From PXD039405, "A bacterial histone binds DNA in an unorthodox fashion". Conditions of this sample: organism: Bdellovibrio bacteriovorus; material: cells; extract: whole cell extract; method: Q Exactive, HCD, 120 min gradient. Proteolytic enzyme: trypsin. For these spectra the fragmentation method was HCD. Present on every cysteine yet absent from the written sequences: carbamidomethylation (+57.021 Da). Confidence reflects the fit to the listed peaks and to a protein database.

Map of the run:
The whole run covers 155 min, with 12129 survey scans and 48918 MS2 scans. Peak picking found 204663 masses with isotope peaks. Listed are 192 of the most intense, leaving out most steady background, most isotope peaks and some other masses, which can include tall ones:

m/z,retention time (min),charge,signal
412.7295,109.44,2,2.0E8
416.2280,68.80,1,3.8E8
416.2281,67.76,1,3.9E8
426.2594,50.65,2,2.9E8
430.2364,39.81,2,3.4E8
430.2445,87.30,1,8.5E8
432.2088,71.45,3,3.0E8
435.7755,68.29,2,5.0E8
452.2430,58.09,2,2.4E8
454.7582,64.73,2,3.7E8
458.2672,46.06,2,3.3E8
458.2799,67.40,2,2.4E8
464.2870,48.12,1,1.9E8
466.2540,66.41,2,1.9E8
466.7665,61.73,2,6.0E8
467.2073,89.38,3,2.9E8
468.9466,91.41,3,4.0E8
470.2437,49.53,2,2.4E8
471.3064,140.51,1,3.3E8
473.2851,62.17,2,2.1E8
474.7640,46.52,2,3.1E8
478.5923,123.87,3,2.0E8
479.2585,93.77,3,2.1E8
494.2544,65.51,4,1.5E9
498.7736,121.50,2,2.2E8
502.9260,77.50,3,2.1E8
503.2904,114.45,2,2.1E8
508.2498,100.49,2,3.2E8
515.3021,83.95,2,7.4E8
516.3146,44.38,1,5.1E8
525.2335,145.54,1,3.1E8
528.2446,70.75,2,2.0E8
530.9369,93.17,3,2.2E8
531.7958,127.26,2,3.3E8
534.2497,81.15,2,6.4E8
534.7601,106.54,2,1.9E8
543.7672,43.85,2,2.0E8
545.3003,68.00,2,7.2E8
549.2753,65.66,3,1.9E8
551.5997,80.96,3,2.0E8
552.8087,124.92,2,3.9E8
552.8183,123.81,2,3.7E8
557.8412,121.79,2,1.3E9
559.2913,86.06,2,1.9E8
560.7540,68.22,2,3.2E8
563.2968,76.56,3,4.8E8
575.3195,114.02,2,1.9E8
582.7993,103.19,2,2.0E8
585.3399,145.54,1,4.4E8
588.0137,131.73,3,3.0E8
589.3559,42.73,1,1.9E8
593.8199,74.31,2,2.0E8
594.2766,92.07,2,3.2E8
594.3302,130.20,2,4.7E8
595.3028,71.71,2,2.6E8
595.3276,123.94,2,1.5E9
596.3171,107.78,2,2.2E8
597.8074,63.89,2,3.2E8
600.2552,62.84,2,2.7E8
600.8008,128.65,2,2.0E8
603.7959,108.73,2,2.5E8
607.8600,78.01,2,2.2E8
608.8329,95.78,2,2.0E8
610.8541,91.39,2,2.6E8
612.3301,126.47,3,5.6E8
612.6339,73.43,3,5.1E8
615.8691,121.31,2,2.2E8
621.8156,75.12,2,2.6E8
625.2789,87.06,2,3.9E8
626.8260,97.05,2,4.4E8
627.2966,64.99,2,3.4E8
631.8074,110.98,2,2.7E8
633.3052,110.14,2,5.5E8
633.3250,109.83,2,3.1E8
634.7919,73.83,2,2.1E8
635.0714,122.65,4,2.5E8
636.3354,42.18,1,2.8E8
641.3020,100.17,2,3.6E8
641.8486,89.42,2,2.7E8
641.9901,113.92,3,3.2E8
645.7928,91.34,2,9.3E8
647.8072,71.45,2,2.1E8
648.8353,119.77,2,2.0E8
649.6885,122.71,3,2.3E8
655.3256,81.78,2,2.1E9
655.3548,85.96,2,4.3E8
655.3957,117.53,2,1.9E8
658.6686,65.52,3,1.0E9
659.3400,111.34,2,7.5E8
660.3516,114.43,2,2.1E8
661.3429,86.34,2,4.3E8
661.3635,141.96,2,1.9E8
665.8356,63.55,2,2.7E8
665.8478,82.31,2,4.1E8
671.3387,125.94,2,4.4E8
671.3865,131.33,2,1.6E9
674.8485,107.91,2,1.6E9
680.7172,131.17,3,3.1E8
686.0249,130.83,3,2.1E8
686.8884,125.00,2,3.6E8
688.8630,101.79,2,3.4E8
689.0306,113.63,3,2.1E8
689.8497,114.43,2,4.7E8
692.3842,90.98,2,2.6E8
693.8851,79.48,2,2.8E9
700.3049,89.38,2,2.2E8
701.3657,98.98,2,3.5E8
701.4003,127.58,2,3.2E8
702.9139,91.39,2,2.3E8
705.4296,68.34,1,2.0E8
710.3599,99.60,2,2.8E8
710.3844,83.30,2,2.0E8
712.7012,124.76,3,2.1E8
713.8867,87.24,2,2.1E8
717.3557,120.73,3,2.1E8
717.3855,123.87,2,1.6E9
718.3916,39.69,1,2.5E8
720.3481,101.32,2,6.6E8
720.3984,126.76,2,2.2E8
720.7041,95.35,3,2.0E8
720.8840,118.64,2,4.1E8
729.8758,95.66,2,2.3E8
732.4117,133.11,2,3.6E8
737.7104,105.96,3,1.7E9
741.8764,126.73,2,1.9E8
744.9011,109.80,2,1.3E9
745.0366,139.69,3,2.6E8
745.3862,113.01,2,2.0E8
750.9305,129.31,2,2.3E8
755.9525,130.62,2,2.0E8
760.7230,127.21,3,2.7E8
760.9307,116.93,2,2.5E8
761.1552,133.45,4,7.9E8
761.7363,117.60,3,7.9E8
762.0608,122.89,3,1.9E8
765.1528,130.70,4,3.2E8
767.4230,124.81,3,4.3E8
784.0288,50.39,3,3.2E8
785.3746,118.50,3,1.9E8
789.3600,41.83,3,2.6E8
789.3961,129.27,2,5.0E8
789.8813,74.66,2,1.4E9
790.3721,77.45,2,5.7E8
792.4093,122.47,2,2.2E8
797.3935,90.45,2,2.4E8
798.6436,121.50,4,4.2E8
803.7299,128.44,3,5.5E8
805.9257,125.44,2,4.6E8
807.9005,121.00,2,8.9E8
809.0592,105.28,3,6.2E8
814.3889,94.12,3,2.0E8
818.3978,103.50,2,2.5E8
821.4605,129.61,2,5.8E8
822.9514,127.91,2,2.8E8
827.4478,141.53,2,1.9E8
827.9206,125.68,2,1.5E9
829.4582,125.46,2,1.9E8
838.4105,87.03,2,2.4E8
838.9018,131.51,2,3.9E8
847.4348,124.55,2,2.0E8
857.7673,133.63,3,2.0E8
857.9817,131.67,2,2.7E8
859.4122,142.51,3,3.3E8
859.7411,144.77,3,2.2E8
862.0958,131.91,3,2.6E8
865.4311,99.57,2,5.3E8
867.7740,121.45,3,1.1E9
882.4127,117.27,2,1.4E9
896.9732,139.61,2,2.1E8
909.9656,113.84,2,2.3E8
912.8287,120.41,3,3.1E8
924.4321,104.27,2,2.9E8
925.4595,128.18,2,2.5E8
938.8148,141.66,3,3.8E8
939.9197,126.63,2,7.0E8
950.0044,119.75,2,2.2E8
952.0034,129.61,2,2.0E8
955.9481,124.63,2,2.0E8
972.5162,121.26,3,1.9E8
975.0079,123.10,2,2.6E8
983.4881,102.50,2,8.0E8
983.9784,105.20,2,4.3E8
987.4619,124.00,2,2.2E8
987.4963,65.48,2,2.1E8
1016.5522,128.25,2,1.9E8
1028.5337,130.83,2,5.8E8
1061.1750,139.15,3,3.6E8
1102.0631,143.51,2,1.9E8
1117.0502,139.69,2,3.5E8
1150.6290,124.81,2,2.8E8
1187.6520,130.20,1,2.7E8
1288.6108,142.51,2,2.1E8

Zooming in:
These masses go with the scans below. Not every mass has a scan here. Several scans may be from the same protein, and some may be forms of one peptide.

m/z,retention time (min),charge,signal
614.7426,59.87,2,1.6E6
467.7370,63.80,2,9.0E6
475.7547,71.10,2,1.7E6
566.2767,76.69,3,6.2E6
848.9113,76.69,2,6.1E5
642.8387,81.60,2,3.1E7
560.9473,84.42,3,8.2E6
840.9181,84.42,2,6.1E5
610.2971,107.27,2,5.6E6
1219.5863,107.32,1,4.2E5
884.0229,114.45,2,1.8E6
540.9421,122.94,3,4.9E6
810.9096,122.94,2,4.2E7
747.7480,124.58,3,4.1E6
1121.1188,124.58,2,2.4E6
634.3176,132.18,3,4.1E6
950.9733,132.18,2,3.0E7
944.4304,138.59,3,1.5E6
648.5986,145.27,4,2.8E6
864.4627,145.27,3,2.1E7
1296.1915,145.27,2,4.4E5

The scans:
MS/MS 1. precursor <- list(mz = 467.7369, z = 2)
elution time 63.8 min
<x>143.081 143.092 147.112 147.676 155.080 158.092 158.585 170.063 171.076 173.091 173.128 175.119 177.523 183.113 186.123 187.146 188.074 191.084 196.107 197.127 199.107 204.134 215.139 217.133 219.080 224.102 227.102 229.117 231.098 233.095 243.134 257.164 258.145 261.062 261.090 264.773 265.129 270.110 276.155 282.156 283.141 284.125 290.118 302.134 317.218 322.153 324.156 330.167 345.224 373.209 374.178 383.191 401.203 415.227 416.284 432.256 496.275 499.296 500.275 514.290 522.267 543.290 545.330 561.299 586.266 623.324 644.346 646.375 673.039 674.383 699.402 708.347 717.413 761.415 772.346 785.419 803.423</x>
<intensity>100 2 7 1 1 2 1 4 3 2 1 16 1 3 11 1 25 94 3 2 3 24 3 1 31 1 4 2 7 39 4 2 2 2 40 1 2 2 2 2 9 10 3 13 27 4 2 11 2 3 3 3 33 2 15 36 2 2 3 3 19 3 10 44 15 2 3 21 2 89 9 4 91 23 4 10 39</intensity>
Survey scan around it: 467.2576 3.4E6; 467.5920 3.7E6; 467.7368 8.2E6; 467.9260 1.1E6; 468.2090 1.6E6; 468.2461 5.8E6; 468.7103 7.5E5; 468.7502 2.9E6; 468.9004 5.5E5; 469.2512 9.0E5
What it could be:
1. MELESAVR (secure)
Source protein: RNA polymerase sigma-54 factor (rpoN, Q6MPK9)
Ions assigned: 158.092 is y1-NH3, 175.119 is y1, 233.095 is a2, 258.145 is int(SAV), 261.090 is b2, 330.167 is int(LES), 345.224 is y3, 374.178 is b3, 401.203 is int(LESA), 415.227 is y4-NH3, 432.256 is y4, 543.290 is y5-H2O, 561.299 is y5, 674.383 is y6, 785.419 is y7-H2O, 803.423 is y7

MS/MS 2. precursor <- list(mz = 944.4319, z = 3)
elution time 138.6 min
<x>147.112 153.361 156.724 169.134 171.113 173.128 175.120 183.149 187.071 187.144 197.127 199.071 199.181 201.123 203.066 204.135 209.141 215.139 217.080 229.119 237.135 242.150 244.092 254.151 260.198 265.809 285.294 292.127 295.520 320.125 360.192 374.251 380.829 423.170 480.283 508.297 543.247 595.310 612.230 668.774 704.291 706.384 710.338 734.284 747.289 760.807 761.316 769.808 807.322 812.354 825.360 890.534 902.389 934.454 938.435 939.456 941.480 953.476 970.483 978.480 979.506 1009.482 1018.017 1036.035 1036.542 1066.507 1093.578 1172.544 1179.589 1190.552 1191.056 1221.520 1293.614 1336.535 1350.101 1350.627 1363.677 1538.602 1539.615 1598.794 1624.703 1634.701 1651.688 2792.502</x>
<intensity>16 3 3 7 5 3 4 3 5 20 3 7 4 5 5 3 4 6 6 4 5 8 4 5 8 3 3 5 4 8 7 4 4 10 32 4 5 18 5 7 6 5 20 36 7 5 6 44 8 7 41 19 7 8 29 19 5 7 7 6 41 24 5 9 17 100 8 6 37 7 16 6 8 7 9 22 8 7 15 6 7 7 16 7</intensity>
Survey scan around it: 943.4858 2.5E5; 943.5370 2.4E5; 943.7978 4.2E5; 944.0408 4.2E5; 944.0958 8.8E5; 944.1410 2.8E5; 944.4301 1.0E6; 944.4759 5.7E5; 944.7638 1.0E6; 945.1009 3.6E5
What it could be:
1. MN(deam)GFSEEEERAADALIGAIDDDGYIK via the M+1 peak (probable)
Source protein: RNA polymerase sigma-54 factor (rpoN, Q6MPK9)
Ions assigned: 147.112 is y1, 171.113 is int(IG), 187.071 is int(AD), 199.071 is int(SE-H2O), 201.123 is int(ID-CO), 217.080 is int(SE), 229.119 is int(ID), 242.150 is int(IGA), 260.198 is y2, 292.127 is int(GFS), 320.125 is int(N(deam)GF), 480.283 is y4, 595.310 is y5, 710.338 is y6, 734.284 is b13 2+, 760.807 is b14-H2O 2+, 769.808 is b14 2+, 825.360 is y7, 902.389 is b17-H2O 2+, 938.435 is y8, 953.476 is y18 2+, 1009.482 is y9, 1018.017 is y19 2+, 1066.507 is y10, 1179.589 is y11, 1190.552 is y22 2+, 1191.056 is y22 2+ iso1, 1350.101 is y25 2+, 1538.602 is b14, 1539.615 is b14 iso1, 1651.688 is b15

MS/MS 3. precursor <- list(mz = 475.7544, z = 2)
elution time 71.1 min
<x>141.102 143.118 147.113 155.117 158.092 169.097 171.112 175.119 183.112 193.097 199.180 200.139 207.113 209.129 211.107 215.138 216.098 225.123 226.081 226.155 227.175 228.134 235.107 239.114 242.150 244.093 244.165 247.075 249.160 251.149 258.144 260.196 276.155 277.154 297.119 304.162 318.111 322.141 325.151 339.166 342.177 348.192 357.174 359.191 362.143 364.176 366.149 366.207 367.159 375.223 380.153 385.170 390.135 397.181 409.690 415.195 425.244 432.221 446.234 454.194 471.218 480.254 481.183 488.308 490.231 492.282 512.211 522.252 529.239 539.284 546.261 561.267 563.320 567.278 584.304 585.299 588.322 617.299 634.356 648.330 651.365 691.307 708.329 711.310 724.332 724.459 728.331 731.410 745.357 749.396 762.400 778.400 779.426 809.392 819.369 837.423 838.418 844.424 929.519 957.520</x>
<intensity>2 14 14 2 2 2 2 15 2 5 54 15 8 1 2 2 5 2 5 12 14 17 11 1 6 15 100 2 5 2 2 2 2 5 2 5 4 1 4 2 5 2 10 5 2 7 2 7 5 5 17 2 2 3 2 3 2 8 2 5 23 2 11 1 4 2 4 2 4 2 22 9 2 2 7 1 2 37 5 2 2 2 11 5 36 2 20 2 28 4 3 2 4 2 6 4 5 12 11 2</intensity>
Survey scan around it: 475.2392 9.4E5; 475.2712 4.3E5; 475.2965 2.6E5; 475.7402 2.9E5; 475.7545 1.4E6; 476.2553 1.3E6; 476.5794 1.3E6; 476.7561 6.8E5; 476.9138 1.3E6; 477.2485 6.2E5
What it could be:
1. IIYAMDPK (secure)
Source protein: RNA polymerase sigma-54 factor (rpoN, Q6MPK9)
Ions assigned: 147.113 is y1, 199.180 is a2, 226.155 is y2-H2O, 227.175 is b2, 244.165 is y2, 318.111 is int(AMD), 348.192 is int(IYA), 359.191 is y3, 366.149 is int(YAM), 490.231 is y4, 561.267 is y5, 724.332 is y6, 837.423 is y7

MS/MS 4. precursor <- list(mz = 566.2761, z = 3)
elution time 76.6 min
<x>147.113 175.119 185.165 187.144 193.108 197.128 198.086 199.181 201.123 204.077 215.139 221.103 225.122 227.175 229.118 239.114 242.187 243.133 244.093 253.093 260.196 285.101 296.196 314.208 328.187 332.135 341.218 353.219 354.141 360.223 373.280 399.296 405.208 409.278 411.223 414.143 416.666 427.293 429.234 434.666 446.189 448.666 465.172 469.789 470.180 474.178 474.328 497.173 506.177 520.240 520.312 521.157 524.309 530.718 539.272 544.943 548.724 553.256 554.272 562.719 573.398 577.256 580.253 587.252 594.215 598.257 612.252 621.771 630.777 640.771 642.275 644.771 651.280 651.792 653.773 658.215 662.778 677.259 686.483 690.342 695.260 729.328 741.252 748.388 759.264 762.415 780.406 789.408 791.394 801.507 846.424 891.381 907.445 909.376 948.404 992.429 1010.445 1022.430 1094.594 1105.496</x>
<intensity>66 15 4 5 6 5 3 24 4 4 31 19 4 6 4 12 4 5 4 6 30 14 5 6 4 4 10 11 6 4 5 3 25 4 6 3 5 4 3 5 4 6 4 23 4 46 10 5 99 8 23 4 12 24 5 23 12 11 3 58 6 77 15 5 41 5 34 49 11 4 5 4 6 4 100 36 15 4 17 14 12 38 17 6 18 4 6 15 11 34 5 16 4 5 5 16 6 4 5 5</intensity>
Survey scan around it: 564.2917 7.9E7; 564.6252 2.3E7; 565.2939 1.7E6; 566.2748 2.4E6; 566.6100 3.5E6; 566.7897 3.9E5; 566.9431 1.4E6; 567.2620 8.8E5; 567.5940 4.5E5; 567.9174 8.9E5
What it could be:
1. HM(ox)EEDTHDLVTLIK (secure)
Source protein: RNA polymerase sigma-54 factor (rpoN, Q6MPK9)
Ions assigned: 147.113 is y1, 187.144 is y3 2+, 197.128 is int(TL-H2O), 199.181 is int(LI-CO), 201.123 is int(VT), 215.139 is int(TL), 221.103 is b2-CH4SO, 227.175 is int(LI), 229.118 is int(DL), 239.114 is int(TH), 242.187 is y2-H2O, 253.093 is int(HD), 260.196 is y2, 285.101 is b2, 296.196 is int(LVT-H2O), 314.208 is int(LVT), 328.187 is int(DLV), 354.141 is int(DTH), 373.280 is y3, 414.143 is b3, 427.293 is int(LVTL), 429.234 is int(DLVT), 448.666 is b7 2+, 469.789 is y8 2+, 474.328 is y4, 497.173 is b8-H2O 2+, 506.177 is b8 2+, 520.312 is y9 2+, 521.157 is int(M(ox)EED), 544.943 is precursor-CH4SO 3+, 562.719 is b9 2+, 573.398 is y5, 594.215 is b5-CH4SO, 612.252 is b10 2+, 653.773 is b11-H2O 2+, 658.215 is b5, 662.778 is b11 2+, 686.483 is y6, 695.260 is b6-CH4SO, 741.252 is b6-H2O, 759.264 is b6, 801.507 is y7

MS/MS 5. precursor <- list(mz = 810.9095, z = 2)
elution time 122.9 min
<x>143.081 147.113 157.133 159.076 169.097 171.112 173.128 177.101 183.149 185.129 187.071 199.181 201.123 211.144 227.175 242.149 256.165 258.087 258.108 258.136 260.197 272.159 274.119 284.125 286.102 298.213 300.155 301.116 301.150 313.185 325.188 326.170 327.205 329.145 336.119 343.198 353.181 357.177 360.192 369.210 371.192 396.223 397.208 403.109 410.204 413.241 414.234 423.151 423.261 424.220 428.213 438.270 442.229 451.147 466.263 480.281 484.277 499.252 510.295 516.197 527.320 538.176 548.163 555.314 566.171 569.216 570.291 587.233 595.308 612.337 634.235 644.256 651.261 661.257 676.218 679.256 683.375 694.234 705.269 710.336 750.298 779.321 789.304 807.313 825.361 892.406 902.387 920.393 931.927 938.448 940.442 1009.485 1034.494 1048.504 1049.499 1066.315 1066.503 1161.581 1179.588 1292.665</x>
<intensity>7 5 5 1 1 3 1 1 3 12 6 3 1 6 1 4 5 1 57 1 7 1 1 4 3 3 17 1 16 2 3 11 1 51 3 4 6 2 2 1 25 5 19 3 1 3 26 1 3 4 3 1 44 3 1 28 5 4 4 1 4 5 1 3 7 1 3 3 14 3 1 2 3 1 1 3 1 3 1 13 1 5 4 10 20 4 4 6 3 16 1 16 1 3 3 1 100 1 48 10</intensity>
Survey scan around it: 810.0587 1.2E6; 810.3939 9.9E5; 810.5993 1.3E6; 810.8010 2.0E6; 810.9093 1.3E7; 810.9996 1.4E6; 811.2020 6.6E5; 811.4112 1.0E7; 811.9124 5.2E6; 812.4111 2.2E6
What it could be:
1. AADALIGAIDDDGYIK (secure)
Source protein: RNA polymerase sigma-54 factor (rpoN, Q6MPK9)
Ions assigned: 143.081 is b2, 147.113 is y1, 157.133 is int(AL-CO), 159.076 is int(AD-CO), 171.112 is int(IG), 185.129 is int(AL), 187.071 is int(AD), 199.181 is int(LI-CO), 227.175 is int(LI), 242.149 is int(IGA), 258.108 is b3, 260.197 is y2, 298.213 is int(ALI), 300.155 is int(DAL), 301.150 is a4, 329.145 is b4, 336.119 is int(DGY), 357.177 is int(GAID), 371.192 is int(ADAL), 403.109 is int(DDDG), 413.241 is int(DALI), 414.234 is a5, 423.261 is y3, 424.220 is b5-H2O, 442.229 is b5, 451.147 is int(DDGY), 480.281 is y4, 527.320 is a6, 555.314 is b6, 595.308 is y5, 612.337 is b7, 683.375 is b8, 710.336 is y6, 825.361 is y7, 938.448 is y8, 1009.485 is y9, 1048.504 is y10-H2O, 1049.499 is y10-H2O iso1, 1066.503 is y10, 1161.581 is y11-H2O, 1179.588 is y11, 1292.665 is y12

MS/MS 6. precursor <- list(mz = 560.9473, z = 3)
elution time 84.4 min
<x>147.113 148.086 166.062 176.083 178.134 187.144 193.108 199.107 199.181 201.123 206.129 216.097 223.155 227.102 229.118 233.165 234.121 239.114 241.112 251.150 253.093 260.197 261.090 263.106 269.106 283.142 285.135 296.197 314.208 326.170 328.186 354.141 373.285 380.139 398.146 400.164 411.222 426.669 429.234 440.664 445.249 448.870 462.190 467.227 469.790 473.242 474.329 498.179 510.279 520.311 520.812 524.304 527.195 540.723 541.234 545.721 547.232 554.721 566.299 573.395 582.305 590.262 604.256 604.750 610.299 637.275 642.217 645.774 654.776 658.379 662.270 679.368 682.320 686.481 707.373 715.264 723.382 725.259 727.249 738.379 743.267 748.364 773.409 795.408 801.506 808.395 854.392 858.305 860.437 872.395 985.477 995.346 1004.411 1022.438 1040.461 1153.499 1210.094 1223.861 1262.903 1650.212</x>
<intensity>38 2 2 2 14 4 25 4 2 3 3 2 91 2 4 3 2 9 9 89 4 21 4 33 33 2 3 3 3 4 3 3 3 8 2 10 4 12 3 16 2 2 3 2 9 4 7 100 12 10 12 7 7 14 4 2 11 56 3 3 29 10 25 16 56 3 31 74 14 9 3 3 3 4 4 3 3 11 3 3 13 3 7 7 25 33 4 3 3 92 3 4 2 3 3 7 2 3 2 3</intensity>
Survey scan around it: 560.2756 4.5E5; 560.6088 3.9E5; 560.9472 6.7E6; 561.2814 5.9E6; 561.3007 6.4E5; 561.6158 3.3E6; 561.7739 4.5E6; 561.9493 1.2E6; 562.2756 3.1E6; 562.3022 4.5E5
Relative to scan 4, this peptide measures about 15.99 Da lighter. Recurring here: scan 4's y3, y3 2+, y4, y5, y6, y7, y8 2+ and y9 2+. Shifted by that mass, divided by the ion's charge: that scan's b3 to 398.146, b5 to 642.217, b6 to 743.267, b7 2+ to 440.664, b8 2+ to 498.179.
What it could be:
1. HMEEDTHDLVTLIK (secure)
Source protein: RNA polymerase sigma-54 factor (rpoN, Q6MPK9)
Ions assigned: 147.113 is y1, 187.144 is y3 2+, 201.123 is int(VT), 229.118 is int(DL), 239.114 is int(TH), 241.112 is a2, 253.093 is int(HD), 260.197 is y2, 261.090 is int(ME), 269.106 is b2, 296.197 is int(LVT-H2O), 314.208 is int(LVT), 328.186 is int(DLV), 354.141 is int(DTH), 373.285 is y3, 380.139 is b3-H2O, 398.146 is b3, 429.234 is int(DLVT), 440.664 is b7 2+, 467.227 is int(THDL), 469.790 is y8 2+, 474.329 is y4, 498.179 is b8 2+, 520.311 is y9 2+, 520.812 is y9 2+ iso1, 527.195 is b4, 545.721 is b9-H2O 2+, 554.721 is b9 2+, 573.395 is y5, 604.256 is b10 2+, 642.217 is b5, 645.774 is b11-H2O 2+, 654.776 is b11 2+, 686.481 is y6, 725.259 is b6-H2O, 743.267 is b6, 801.506 is y7, 995.346 is b8

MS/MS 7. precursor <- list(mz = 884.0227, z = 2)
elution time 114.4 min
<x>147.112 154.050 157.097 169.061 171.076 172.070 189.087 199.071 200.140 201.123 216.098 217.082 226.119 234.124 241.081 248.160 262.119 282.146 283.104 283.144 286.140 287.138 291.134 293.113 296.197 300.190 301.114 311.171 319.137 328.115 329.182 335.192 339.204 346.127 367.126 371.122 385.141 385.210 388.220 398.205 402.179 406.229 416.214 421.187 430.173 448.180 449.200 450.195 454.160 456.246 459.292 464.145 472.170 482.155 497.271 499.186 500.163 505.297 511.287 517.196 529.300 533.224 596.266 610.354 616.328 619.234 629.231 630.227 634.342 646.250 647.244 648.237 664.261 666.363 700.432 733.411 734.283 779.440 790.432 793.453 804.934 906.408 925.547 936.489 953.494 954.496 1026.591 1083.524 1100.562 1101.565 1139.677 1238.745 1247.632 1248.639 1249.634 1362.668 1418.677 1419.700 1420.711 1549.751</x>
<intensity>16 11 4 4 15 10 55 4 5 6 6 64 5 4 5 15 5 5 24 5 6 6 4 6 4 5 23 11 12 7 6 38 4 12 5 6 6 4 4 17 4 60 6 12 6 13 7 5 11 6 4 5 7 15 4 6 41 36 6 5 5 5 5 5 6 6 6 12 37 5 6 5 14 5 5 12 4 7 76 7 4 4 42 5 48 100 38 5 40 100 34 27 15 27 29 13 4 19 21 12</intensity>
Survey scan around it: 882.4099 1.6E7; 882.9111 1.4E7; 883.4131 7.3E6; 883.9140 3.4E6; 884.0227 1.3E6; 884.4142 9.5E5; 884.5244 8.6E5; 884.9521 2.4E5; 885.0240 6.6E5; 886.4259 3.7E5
What it could be:
1. LSQSLVITPQLQQAIK (secure)
Source protein: RNA polymerase sigma-54 factor (rpoN, Q6MPK9)
Ions assigned: 147.112 is y1, 201.123 is b2, 311.171 is b3-H2O, 329.182 is b3, 388.220 is a4, 398.205 is b4-H2O, 416.214 is b4, 459.292 is y4, 511.287 is b5-H2O, 529.300 is b5, 610.354 is b6-H2O, 700.432 is y6, 925.547 is y8, 1026.591 is y9, 1139.677 is y10, 1238.745 is y11

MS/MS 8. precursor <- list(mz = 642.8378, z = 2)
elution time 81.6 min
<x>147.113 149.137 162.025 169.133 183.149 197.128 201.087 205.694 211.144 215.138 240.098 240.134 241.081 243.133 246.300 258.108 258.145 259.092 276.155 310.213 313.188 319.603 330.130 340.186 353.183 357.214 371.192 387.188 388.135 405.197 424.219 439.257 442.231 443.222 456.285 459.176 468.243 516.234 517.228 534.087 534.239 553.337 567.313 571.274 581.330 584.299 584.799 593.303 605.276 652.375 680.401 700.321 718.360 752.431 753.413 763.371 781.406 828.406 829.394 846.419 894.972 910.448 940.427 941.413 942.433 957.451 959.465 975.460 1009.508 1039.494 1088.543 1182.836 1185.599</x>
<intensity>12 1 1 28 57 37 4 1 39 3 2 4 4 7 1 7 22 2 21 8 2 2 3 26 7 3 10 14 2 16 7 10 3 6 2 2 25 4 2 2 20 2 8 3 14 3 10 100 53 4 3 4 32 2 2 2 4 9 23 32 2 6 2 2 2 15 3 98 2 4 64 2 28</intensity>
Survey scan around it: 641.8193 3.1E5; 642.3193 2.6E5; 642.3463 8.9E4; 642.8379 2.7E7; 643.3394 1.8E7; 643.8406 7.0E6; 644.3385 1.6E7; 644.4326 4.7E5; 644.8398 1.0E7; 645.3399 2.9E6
What it could be:
1. VPLEQIAEEEK (secure)
Source protein: RNA polymerase sigma-54 factor (rpoN, Q6MPK9)
Ions assigned: 147.113 is y1, 169.133 is a2, 183.149 is int(PL-CO), 197.128 is b2, 201.087 is int(AE), 211.144 is int(PL), 215.138 is int(LE-CO), 240.098 is int(EQ-H2O), 241.081 is int(EE-H2O), 243.133 is int(LE), 258.108 is int(EQ), 258.145 is y2-H2O, 259.092 is int(EE), 276.155 is y2, 310.213 is b3, 313.188 is int(QIA), 330.130 is int(AEE), 340.186 is int(PLE), 353.183 is int(LEQ-H2O), 371.192 is int(LEQ), 387.188 is y3-H2O, 388.135 is int(EEE), 405.197 is y3, 439.257 is b4, 442.231 is int(EQIA), 468.243 is int(PLEQ), 516.234 is y4-H2O, 534.239 is y4, 567.313 is b5, 581.330 is int(PLEQI), 584.299 is y10-H2O 2+, 593.303 is y10 2+, 605.276 is y5, 680.401 is b6, 718.360 is y6, 828.406 is y7-H2O, 829.394 is y7-NH3, 846.419 is y7, 957.451 is y8-H2O, 975.460 is y8, 1088.543 is y9, 1185.599 is y10

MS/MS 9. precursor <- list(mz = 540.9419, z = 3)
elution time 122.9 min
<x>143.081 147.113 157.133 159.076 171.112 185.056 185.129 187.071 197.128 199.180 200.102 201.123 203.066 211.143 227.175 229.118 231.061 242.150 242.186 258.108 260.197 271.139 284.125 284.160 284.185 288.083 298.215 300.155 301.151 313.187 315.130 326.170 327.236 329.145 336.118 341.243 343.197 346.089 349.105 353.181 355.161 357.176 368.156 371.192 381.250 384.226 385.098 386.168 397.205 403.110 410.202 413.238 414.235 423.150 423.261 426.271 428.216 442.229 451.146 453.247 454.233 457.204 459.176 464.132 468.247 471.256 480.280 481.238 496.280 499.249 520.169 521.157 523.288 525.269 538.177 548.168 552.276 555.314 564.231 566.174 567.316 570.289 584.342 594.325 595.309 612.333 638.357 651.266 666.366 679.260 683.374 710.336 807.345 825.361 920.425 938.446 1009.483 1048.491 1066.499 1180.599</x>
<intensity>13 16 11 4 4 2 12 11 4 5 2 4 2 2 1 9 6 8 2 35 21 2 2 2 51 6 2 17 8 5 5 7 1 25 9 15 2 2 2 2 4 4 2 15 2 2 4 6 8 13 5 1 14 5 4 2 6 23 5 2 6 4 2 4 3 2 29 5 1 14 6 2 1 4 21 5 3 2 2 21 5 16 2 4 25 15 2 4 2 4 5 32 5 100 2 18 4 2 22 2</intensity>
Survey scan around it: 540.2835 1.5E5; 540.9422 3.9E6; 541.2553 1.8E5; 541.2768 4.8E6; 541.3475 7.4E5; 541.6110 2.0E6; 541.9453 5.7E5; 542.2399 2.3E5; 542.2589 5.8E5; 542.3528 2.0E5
Same neutral mass as scan 5, in a different charge state and at about the same time. The peaks in common include that scan's y3, y4, y5, y6, y7, y8, y9 and y10.
What it could be:
1. AADALIGAIDDDGYIK (secure)
Source protein: RNA polymerase sigma-54 factor (rpoN, Q6MPK9)
Ions assigned: 143.081 is b2, 147.113 is y1, 157.133 is int(AL-CO), 159.076 is int(AD-CO), 171.112 is int(IG), 185.129 is int(AL), 187.071 is int(AD), 199.180 is int(LI-CO), 201.123 is int(ID-CO), 203.066 is int(DD-CO), 227.175 is int(LI), 229.118 is int(ID), 231.061 is int(DD), 242.150 is int(IGA), 242.186 is y2-H2O, 258.108 is b3, 260.197 is y2, 288.083 is int(DDG), 298.215 is int(ALI), 300.155 is int(DAL), 301.151 is a4, 329.145 is b4, 336.118 is int(DGY), 346.089 is int(DDD), 357.176 is int(GAID), 371.192 is int(ADAL), 403.110 is int(DDDG), 413.238 is int(DALI), 414.235 is a5, 423.261 is y3, 442.229 is b5, 451.146 is int(DDGY), 480.280 is y4, 555.314 is b6, 584.342 is a7, 594.325 is b7-H2O, 595.309 is y5, 612.333 is b7, 683.374 is b8, 710.336 is y6, 807.345 is y7-H2O, 825.361 is y7, 938.446 is y8, 1009.483 is y9, 1048.491 is y10-H2O, 1066.499 is y10

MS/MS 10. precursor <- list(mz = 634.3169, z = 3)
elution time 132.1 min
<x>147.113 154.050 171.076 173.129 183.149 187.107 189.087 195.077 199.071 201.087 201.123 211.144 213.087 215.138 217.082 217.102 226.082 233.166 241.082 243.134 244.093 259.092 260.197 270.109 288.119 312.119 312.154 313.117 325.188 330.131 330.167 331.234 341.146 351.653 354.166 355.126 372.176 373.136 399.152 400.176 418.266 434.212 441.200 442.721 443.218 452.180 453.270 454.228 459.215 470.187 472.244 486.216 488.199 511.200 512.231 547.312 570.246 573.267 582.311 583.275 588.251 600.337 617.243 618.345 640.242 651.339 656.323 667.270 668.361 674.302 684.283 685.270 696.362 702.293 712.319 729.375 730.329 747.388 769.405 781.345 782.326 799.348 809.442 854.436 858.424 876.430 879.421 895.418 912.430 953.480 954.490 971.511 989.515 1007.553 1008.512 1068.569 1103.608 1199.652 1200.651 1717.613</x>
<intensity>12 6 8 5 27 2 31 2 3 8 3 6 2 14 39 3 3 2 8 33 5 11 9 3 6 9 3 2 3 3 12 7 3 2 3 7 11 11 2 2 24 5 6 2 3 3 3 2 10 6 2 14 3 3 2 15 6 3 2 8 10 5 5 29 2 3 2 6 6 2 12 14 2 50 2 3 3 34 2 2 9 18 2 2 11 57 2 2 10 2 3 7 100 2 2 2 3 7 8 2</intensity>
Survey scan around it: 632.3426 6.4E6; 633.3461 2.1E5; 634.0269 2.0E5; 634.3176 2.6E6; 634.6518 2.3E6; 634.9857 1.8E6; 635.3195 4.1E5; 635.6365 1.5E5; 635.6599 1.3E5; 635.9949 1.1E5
What it could be:
1. SELEENPILEEAESALK (secure)
Source protein: RNA polymerase sigma-54 factor (rpoN, Q6MPK9)
Ions assigned: 147.113 is y1, 183.149 is int(PI-CO), 189.087 is a2, 199.071 is b2-H2O, 201.087 is int(EA), 201.123 is y4-NH3 2+, 211.144 is int(PI), 215.138 is int(EL-CO), 217.082 is b2, 226.082 is int(EN-H2O), 241.082 is int(EE-H2O), 243.134 is int(EL), 244.093 is int(EN), 259.092 is int(EE), 260.197 is y2, 270.109 is int(AES-H2O), 288.119 is int(AES), 312.119 is int(EEA-H2O), 312.154 is b3-H2O, 325.188 is int(NPI), 330.131 is int(EEA), 330.167 is b3, 331.234 is y3, 341.146 is int(ENP), 354.166 is int(ELE-H2O), 355.126 is int(EEN-H2O), 372.176 is int(ELE), 373.136 is int(EEN), 418.266 is y4, 441.200 is b4-H2O, 453.270 is int(PILE), 454.228 is int(ENPI), 470.187 is int(EENP), 486.216 is int(LEEN), 547.312 is y5, 570.246 is b5-H2O, 582.311 is int(PILEE), 588.251 is b5, 618.345 is y6, 674.302 is a6, 684.283 is b6-H2O, 685.270 is b6-NH3, 702.293 is b6, 729.375 is y7-H2O, 747.388 is y7, 782.326 is b7-NH3, 799.348 is b7, 858.424 is y8-H2O, 876.430 is y8, 912.430 is b8, 971.511 is y9-H2O, 989.515 is y9, 1199.652 is y11, 1200.651 is y11 iso1

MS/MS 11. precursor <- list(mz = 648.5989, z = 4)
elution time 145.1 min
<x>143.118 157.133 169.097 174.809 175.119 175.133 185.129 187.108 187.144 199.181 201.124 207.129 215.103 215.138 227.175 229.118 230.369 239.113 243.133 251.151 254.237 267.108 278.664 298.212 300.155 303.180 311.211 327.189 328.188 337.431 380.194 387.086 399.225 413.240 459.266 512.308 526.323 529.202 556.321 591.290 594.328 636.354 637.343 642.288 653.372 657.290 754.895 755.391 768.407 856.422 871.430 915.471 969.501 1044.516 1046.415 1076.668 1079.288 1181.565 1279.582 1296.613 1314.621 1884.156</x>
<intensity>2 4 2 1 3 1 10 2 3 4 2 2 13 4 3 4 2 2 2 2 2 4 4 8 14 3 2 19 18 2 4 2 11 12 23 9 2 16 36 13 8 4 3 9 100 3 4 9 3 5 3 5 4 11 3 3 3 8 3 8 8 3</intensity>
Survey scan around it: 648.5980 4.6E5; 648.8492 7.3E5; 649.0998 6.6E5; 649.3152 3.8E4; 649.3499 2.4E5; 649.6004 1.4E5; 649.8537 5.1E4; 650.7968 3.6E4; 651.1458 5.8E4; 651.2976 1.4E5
What it could be:
1. VDLALLEDTLTLIHEFDPPGVGAR (secure)
Source protein: RNA polymerase sigma-54 factor (rpoN, Q6MPK9)
Ions assigned: 157.133 is int(LA-CO), 175.119 is y1, 185.129 is int(LA), 187.108 is a2, 187.144 is int(TL-CO), 199.181 is int(LL-CO), 201.124 is int(DL-CO), 215.103 is b2, 215.138 is int(TL), 227.175 is int(LL), 229.118 is int(DL), 239.113 is int(HE-CO), 243.133 is int(LE), 251.151 is int(IH), 267.108 is int(HE), 278.664 is y6 2+, 298.212 is int(LAL), 300.155 is int(DLA), 303.180 is y3, 327.189 is y7 2+, 328.188 is b3, 380.194 is int(IHE), 399.225 is b4, 413.240 is int(DLAL), 459.266 is y5, 512.308 is b5, 529.202 is int(HEFD), 556.321 is y6, 591.290 is y11 2+, 636.354 is y7-NH3, 653.372 is y7, 754.895 is y14 2+, 755.391 is y21 3+, 768.407 is y8, 915.471 is y9, 1044.516 is y10, 1181.565 is y11

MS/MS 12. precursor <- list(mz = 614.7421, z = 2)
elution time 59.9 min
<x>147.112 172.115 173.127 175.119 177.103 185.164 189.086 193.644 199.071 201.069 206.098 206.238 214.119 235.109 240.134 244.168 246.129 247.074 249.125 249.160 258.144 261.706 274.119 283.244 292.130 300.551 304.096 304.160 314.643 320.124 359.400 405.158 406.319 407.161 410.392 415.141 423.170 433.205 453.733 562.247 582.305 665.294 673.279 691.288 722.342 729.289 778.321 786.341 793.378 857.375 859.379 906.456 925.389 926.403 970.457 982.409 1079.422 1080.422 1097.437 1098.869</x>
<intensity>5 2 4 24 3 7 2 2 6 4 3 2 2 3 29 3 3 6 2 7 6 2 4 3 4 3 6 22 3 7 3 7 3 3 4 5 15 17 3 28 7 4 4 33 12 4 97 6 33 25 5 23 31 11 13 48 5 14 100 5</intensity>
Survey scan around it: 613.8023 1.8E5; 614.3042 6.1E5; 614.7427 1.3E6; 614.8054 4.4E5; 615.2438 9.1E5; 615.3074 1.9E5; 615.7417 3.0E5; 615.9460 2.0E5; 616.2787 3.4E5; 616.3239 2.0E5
What it could be:
1. MN(deam)GFSEEEER (secure)
Source protein: RNA polymerase sigma-54 factor (rpoN, Q6MPK9)
Ions assigned: 175.119 is y1, 235.109 is int(FS), 247.074 is b2, 274.119 is int(GFS-H2O), 292.130 is int(GFS), 304.096 is b3, 304.160 is y2, 320.124 is int(N(deam)GF), 433.205 is y3, 562.247 is y4, 673.279 is y5-H2O, 691.288 is y5, 778.321 is y6, 925.389 is y7, 982.409 is y8, 1079.422 is y9-H2O, 1097.437 is y9

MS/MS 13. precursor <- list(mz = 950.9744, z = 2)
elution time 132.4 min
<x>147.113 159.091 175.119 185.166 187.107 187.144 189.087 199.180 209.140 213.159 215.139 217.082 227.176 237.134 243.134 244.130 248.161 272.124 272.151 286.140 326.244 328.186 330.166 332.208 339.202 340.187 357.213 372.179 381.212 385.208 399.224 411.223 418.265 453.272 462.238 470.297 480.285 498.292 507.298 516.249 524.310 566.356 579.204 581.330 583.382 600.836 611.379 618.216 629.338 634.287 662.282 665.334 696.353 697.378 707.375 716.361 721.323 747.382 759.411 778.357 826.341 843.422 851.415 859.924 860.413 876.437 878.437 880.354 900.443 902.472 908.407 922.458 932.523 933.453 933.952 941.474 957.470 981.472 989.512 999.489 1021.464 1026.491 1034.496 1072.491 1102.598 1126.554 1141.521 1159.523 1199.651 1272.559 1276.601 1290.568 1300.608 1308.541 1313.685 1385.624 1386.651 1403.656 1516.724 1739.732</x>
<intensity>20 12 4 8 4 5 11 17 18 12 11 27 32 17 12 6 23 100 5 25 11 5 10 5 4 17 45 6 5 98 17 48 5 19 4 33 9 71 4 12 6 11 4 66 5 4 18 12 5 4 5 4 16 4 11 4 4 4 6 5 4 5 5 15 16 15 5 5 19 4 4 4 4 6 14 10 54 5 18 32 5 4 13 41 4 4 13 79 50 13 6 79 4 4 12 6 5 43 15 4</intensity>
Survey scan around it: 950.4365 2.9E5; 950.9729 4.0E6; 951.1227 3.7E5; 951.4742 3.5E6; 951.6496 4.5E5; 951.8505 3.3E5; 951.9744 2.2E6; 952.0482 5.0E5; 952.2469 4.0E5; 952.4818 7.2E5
The same neutral mass as scan 10, at another charge and at about the same time. The peaks in common include that scan's b2, b3, y1, y4, y7, y8, y9 and y11.
What it could be:
1. SELEENPILEEAESALK (probable)
Source protein: RNA polymerase sigma-54 factor (rpoN, Q6MPK9)
Ions assigned: 147.113 is y1, 189.087 is a2, 217.082 is b2, 330.166 is b3, 418.265 is y4, 747.382 is y7, 876.437 is y8, 989.512 is y9, 1102.598 is y10, 1199.651 is y11, 1313.685 is y12
Likely co-fragmented peptide: GDVILIMSNGGFDGIYTK, charge 2, m/z 950.48; its peaks: 248.161 is y2, 272.124 is b3, 385.208 is b4, 411.223 is y3, 498.292 is b5, 524.310 is y4, 581.330 is y5, 611.379 is b6, 696.353 is y6, 843.422 is y7, 900.443 is y8, 957.470 is y9

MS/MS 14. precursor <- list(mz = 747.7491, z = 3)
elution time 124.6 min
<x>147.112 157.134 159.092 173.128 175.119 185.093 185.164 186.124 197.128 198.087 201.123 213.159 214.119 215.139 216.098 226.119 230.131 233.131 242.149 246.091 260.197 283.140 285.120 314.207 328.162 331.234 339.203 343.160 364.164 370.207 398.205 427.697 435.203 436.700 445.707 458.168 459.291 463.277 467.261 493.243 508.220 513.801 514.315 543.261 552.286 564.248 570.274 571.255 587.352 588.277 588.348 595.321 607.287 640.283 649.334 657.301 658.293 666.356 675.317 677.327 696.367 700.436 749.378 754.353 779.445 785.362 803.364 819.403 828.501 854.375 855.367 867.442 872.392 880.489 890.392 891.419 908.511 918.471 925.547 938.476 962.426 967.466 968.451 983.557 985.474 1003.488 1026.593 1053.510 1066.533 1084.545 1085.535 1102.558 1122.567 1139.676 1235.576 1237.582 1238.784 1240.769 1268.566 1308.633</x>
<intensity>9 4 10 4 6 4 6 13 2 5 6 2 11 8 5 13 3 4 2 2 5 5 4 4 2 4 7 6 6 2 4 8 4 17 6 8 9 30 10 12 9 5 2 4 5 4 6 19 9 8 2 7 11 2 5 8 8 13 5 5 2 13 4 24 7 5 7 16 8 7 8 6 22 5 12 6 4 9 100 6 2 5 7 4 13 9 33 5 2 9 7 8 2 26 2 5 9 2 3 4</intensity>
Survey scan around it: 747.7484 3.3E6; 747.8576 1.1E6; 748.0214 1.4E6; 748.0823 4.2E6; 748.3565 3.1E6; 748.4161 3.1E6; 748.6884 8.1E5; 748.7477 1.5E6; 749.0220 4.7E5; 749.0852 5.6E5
Compared with scan 7, the neutral mass is about 474.19 Da heavier. The peaks in common include scan 7's y1, y4, y6, y8, y9 and y10. Moved by the same mass: scan 7's b2 to 675.317 (b6 here), b3 to 803.364 (b7 here), b5 to 1003.488 (b9 here).
What it could be:
1. QTMNLSQSLVITPQLQQAIK (secure)
Source protein: RNA polymerase sigma-54 factor (rpoN, Q6MPK9)
Ions assigned: 147.112 is y1, 173.128 is int(LS-CO), 185.164 is int(LV-CO), 197.128 is int(IT-H2O), 198.087 is int(SQ-H2O), 201.123 is int(LS), 213.159 is int(LV), 215.139 is int(IT), 216.098 is int(SQ), 226.119 is int(PQ), 242.149 is int(QL), 246.091 is int(MN), 260.197 is y2, 314.207 is y3-NH3, 328.162 is int(QQA), 331.234 is y3, 339.203 is int(PQL), 370.207 is int(QLQ), 458.168 is b4-NH3, 459.291 is y4, 463.277 is y8 2+, 467.261 is int(PQLQ), 513.801 is y9 2+, 570.274 is b5-H2O, 571.255 is b5-NH3, 587.352 is y5, 588.277 is b5, 595.321 is int(PQLQQ), 657.301 is b6-H2O, 666.356 is int(PQLQQA), 675.317 is b6, 700.436 is y6, 785.362 is b7-H2O, 803.364 is b7, 828.501 is y7, 872.392 is b8-H2O, 925.547 is y8, 985.474 is b9-H2O, 1003.488 is b9, 1026.593 is y9, 1084.545 is b10-H2O, 1085.535 is b10-NH3, 1102.558 is b10, 1139.676 is y10

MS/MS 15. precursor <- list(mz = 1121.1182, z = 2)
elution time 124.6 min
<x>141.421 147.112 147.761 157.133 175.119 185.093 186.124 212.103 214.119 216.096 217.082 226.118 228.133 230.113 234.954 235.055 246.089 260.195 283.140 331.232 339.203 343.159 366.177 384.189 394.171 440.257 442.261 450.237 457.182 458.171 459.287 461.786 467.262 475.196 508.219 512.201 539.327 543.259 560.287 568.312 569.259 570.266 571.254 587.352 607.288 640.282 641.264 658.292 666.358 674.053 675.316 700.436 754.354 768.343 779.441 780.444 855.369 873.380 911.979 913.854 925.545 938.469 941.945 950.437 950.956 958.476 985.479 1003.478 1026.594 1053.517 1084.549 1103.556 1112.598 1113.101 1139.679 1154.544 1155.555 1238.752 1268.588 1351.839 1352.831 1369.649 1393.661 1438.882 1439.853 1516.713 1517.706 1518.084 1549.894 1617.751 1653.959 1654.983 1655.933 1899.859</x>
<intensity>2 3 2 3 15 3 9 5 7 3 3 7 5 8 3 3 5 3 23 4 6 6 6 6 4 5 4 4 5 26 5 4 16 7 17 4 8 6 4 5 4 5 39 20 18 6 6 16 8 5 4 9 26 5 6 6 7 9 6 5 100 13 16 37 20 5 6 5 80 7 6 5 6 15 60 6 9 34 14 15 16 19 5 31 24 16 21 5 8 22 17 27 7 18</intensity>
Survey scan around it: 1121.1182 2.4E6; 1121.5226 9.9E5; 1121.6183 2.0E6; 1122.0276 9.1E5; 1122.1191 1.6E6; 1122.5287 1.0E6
Same neutral mass as scan 14, at another charge and at about the same time. The peaks in common include that scan's y2, y3, y4, y5, y6, y8, y9 and y10.
What it could be:
1. QTMNLSQSLVITPQLQQAIK (secure)
Source protein: RNA polymerase sigma-54 factor (rpoN, Q6MPK9)
Ions assigned: 147.112 is y1, 212.103 is b2-H2O, 216.096 is int(SQ), 226.118 is int(PQ), 228.133 is int(NL), 230.113 is b2, 246.089 is int(MN), 260.195 is y2, 331.232 is y3, 339.203 is int(PQL), 442.261 is y4-NH3, 457.182 is b4-H2O, 458.171 is b4-NH3, 459.287 is y4, 467.262 is int(PQLQ), 475.196 is b4, 570.266 is b5-H2O, 571.254 is b5-NH3, 587.352 is y5, 658.292 is b6-NH3, 666.358 is int(PQLQQA), 675.316 is b6, 700.436 is y6, 873.380 is b8-NH3, 925.545 is y8, 985.479 is b9-H2O, 1003.478 is b9, 1026.594 is y9, 1084.549 is b10-H2O, 1112.598 is precursor-NH3 2+, 1139.679 is y10, 1238.752 is y11, 1351.839 is y12, 1352.831 is y12 iso1, 1438.882 is y13, 1549.894 is y14-NH3, 1653.959 is y15

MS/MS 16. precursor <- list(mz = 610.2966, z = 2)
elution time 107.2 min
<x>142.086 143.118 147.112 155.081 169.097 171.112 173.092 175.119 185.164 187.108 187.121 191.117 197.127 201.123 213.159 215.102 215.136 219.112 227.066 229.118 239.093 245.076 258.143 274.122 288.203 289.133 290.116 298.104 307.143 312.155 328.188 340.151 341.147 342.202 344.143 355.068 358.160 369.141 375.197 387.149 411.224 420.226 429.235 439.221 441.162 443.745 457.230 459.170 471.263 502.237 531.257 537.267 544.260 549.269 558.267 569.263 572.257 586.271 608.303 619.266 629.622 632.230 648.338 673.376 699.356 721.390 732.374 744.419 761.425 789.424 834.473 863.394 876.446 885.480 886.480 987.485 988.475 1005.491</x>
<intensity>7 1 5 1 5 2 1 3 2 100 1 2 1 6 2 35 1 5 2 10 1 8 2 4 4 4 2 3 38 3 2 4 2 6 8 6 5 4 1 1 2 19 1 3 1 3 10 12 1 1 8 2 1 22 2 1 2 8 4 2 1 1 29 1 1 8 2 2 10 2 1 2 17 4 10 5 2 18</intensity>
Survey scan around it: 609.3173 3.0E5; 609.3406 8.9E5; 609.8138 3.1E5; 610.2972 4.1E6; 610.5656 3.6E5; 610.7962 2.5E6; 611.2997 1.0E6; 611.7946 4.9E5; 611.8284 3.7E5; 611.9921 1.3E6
What it could be:
1. DVEDIVEICK (secure)
Source protein: RNA polymerase sigma-54 factor (rpoN, Q6MPK9)
Ions assigned: 147.112 is y1, 185.164 is int(IV-CO), 187.108 is a2, 201.123 is int(VE-CO), 213.159 is int(IV), 215.102 is b2, 227.066 is int(ED-H2O), 229.118 is int(VE), 245.076 is int(ED), 274.122 is int(IC), 289.133 is y2-H2O, 290.116 is y2-NH3, 307.143 is y2, 328.188 is int(DIV), 340.151 is int(EDI-H2O), 342.202 is int(IVE), 344.143 is b3, 358.160 is int(EDI), 420.226 is y3, 441.162 is b4-H2O, 457.230 is int(VEDI), 459.170 is b4, 531.257 is y4-H2O, 544.260 is a5, 549.269 is y4, 572.257 is b5, 648.338 is y5, 761.425 is y6, 876.446 is y7, 987.485 is y8-H2O, 1005.491 is y8
Likely co-fragmented peptide: EADAILADFQK, charge 2, m/z 610.81; its peaks: 387.149 is b4, 537.267 is y4, 608.303 is y5, 721.390 is y6, 834.473 is y7

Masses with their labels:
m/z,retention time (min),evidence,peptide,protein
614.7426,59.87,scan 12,MN(deam)GFSEEEER,rpoN
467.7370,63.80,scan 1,MELESAVR,rpoN
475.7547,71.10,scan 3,IIYAMDPK,rpoN
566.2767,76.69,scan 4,HM(ox)EEDTHDLVTLIK,rpoN
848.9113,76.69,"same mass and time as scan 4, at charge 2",HM(ox)EEDTHDLVTLIK,rpoN
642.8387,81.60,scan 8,VPLEQIAEEEK,rpoN
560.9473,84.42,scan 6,HMEEDTHDLVTLIK,rpoN
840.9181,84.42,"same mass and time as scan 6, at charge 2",HMEEDTHDLVTLIK,rpoN
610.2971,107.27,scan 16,DVEDIVEICK,rpoN
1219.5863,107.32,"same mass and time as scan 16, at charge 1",DVEDIVEICK,rpoN
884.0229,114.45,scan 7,LSQSLVITPQLQQAIK,rpoN
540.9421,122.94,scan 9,AADALIGAIDDDGYIK,rpoN
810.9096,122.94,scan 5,AADALIGAIDDDGYIK,rpoN
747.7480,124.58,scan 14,QTMNLSQSLVITPQLQQAIK,rpoN
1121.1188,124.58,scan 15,QTMNLSQSLVITPQLQQAIK,rpoN
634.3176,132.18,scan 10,SELEENPILEEAESALK,rpoN
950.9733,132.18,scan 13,SELEENPILEEAESALK,rpoN
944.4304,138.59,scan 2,MN(deam)GFSEEEERAADALIGAIDDDGYIK via the M+1 peak,rpoN
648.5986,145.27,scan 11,VDLALLEDTLTLIHEFDPPGVGAR,rpoN
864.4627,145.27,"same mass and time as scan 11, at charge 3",VDLALLEDTLTLIHEFDPPGVGAR,rpoN
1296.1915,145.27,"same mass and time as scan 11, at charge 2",VDLALLEDTLTLIHEFDPPGVGAR,rpoN

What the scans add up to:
- Scans 1, 2, 3, 4, 5, 6, 7, 8, 9, 10, 11, 12, 13, 14, 15 and 16: 12 peptides of RNA polymerase sigma-54 factor (rpoN, Q6MPK9). These scans cover residues 5-24, 31-55, 135-195, 207-220 and 241-258 of its 478 residues.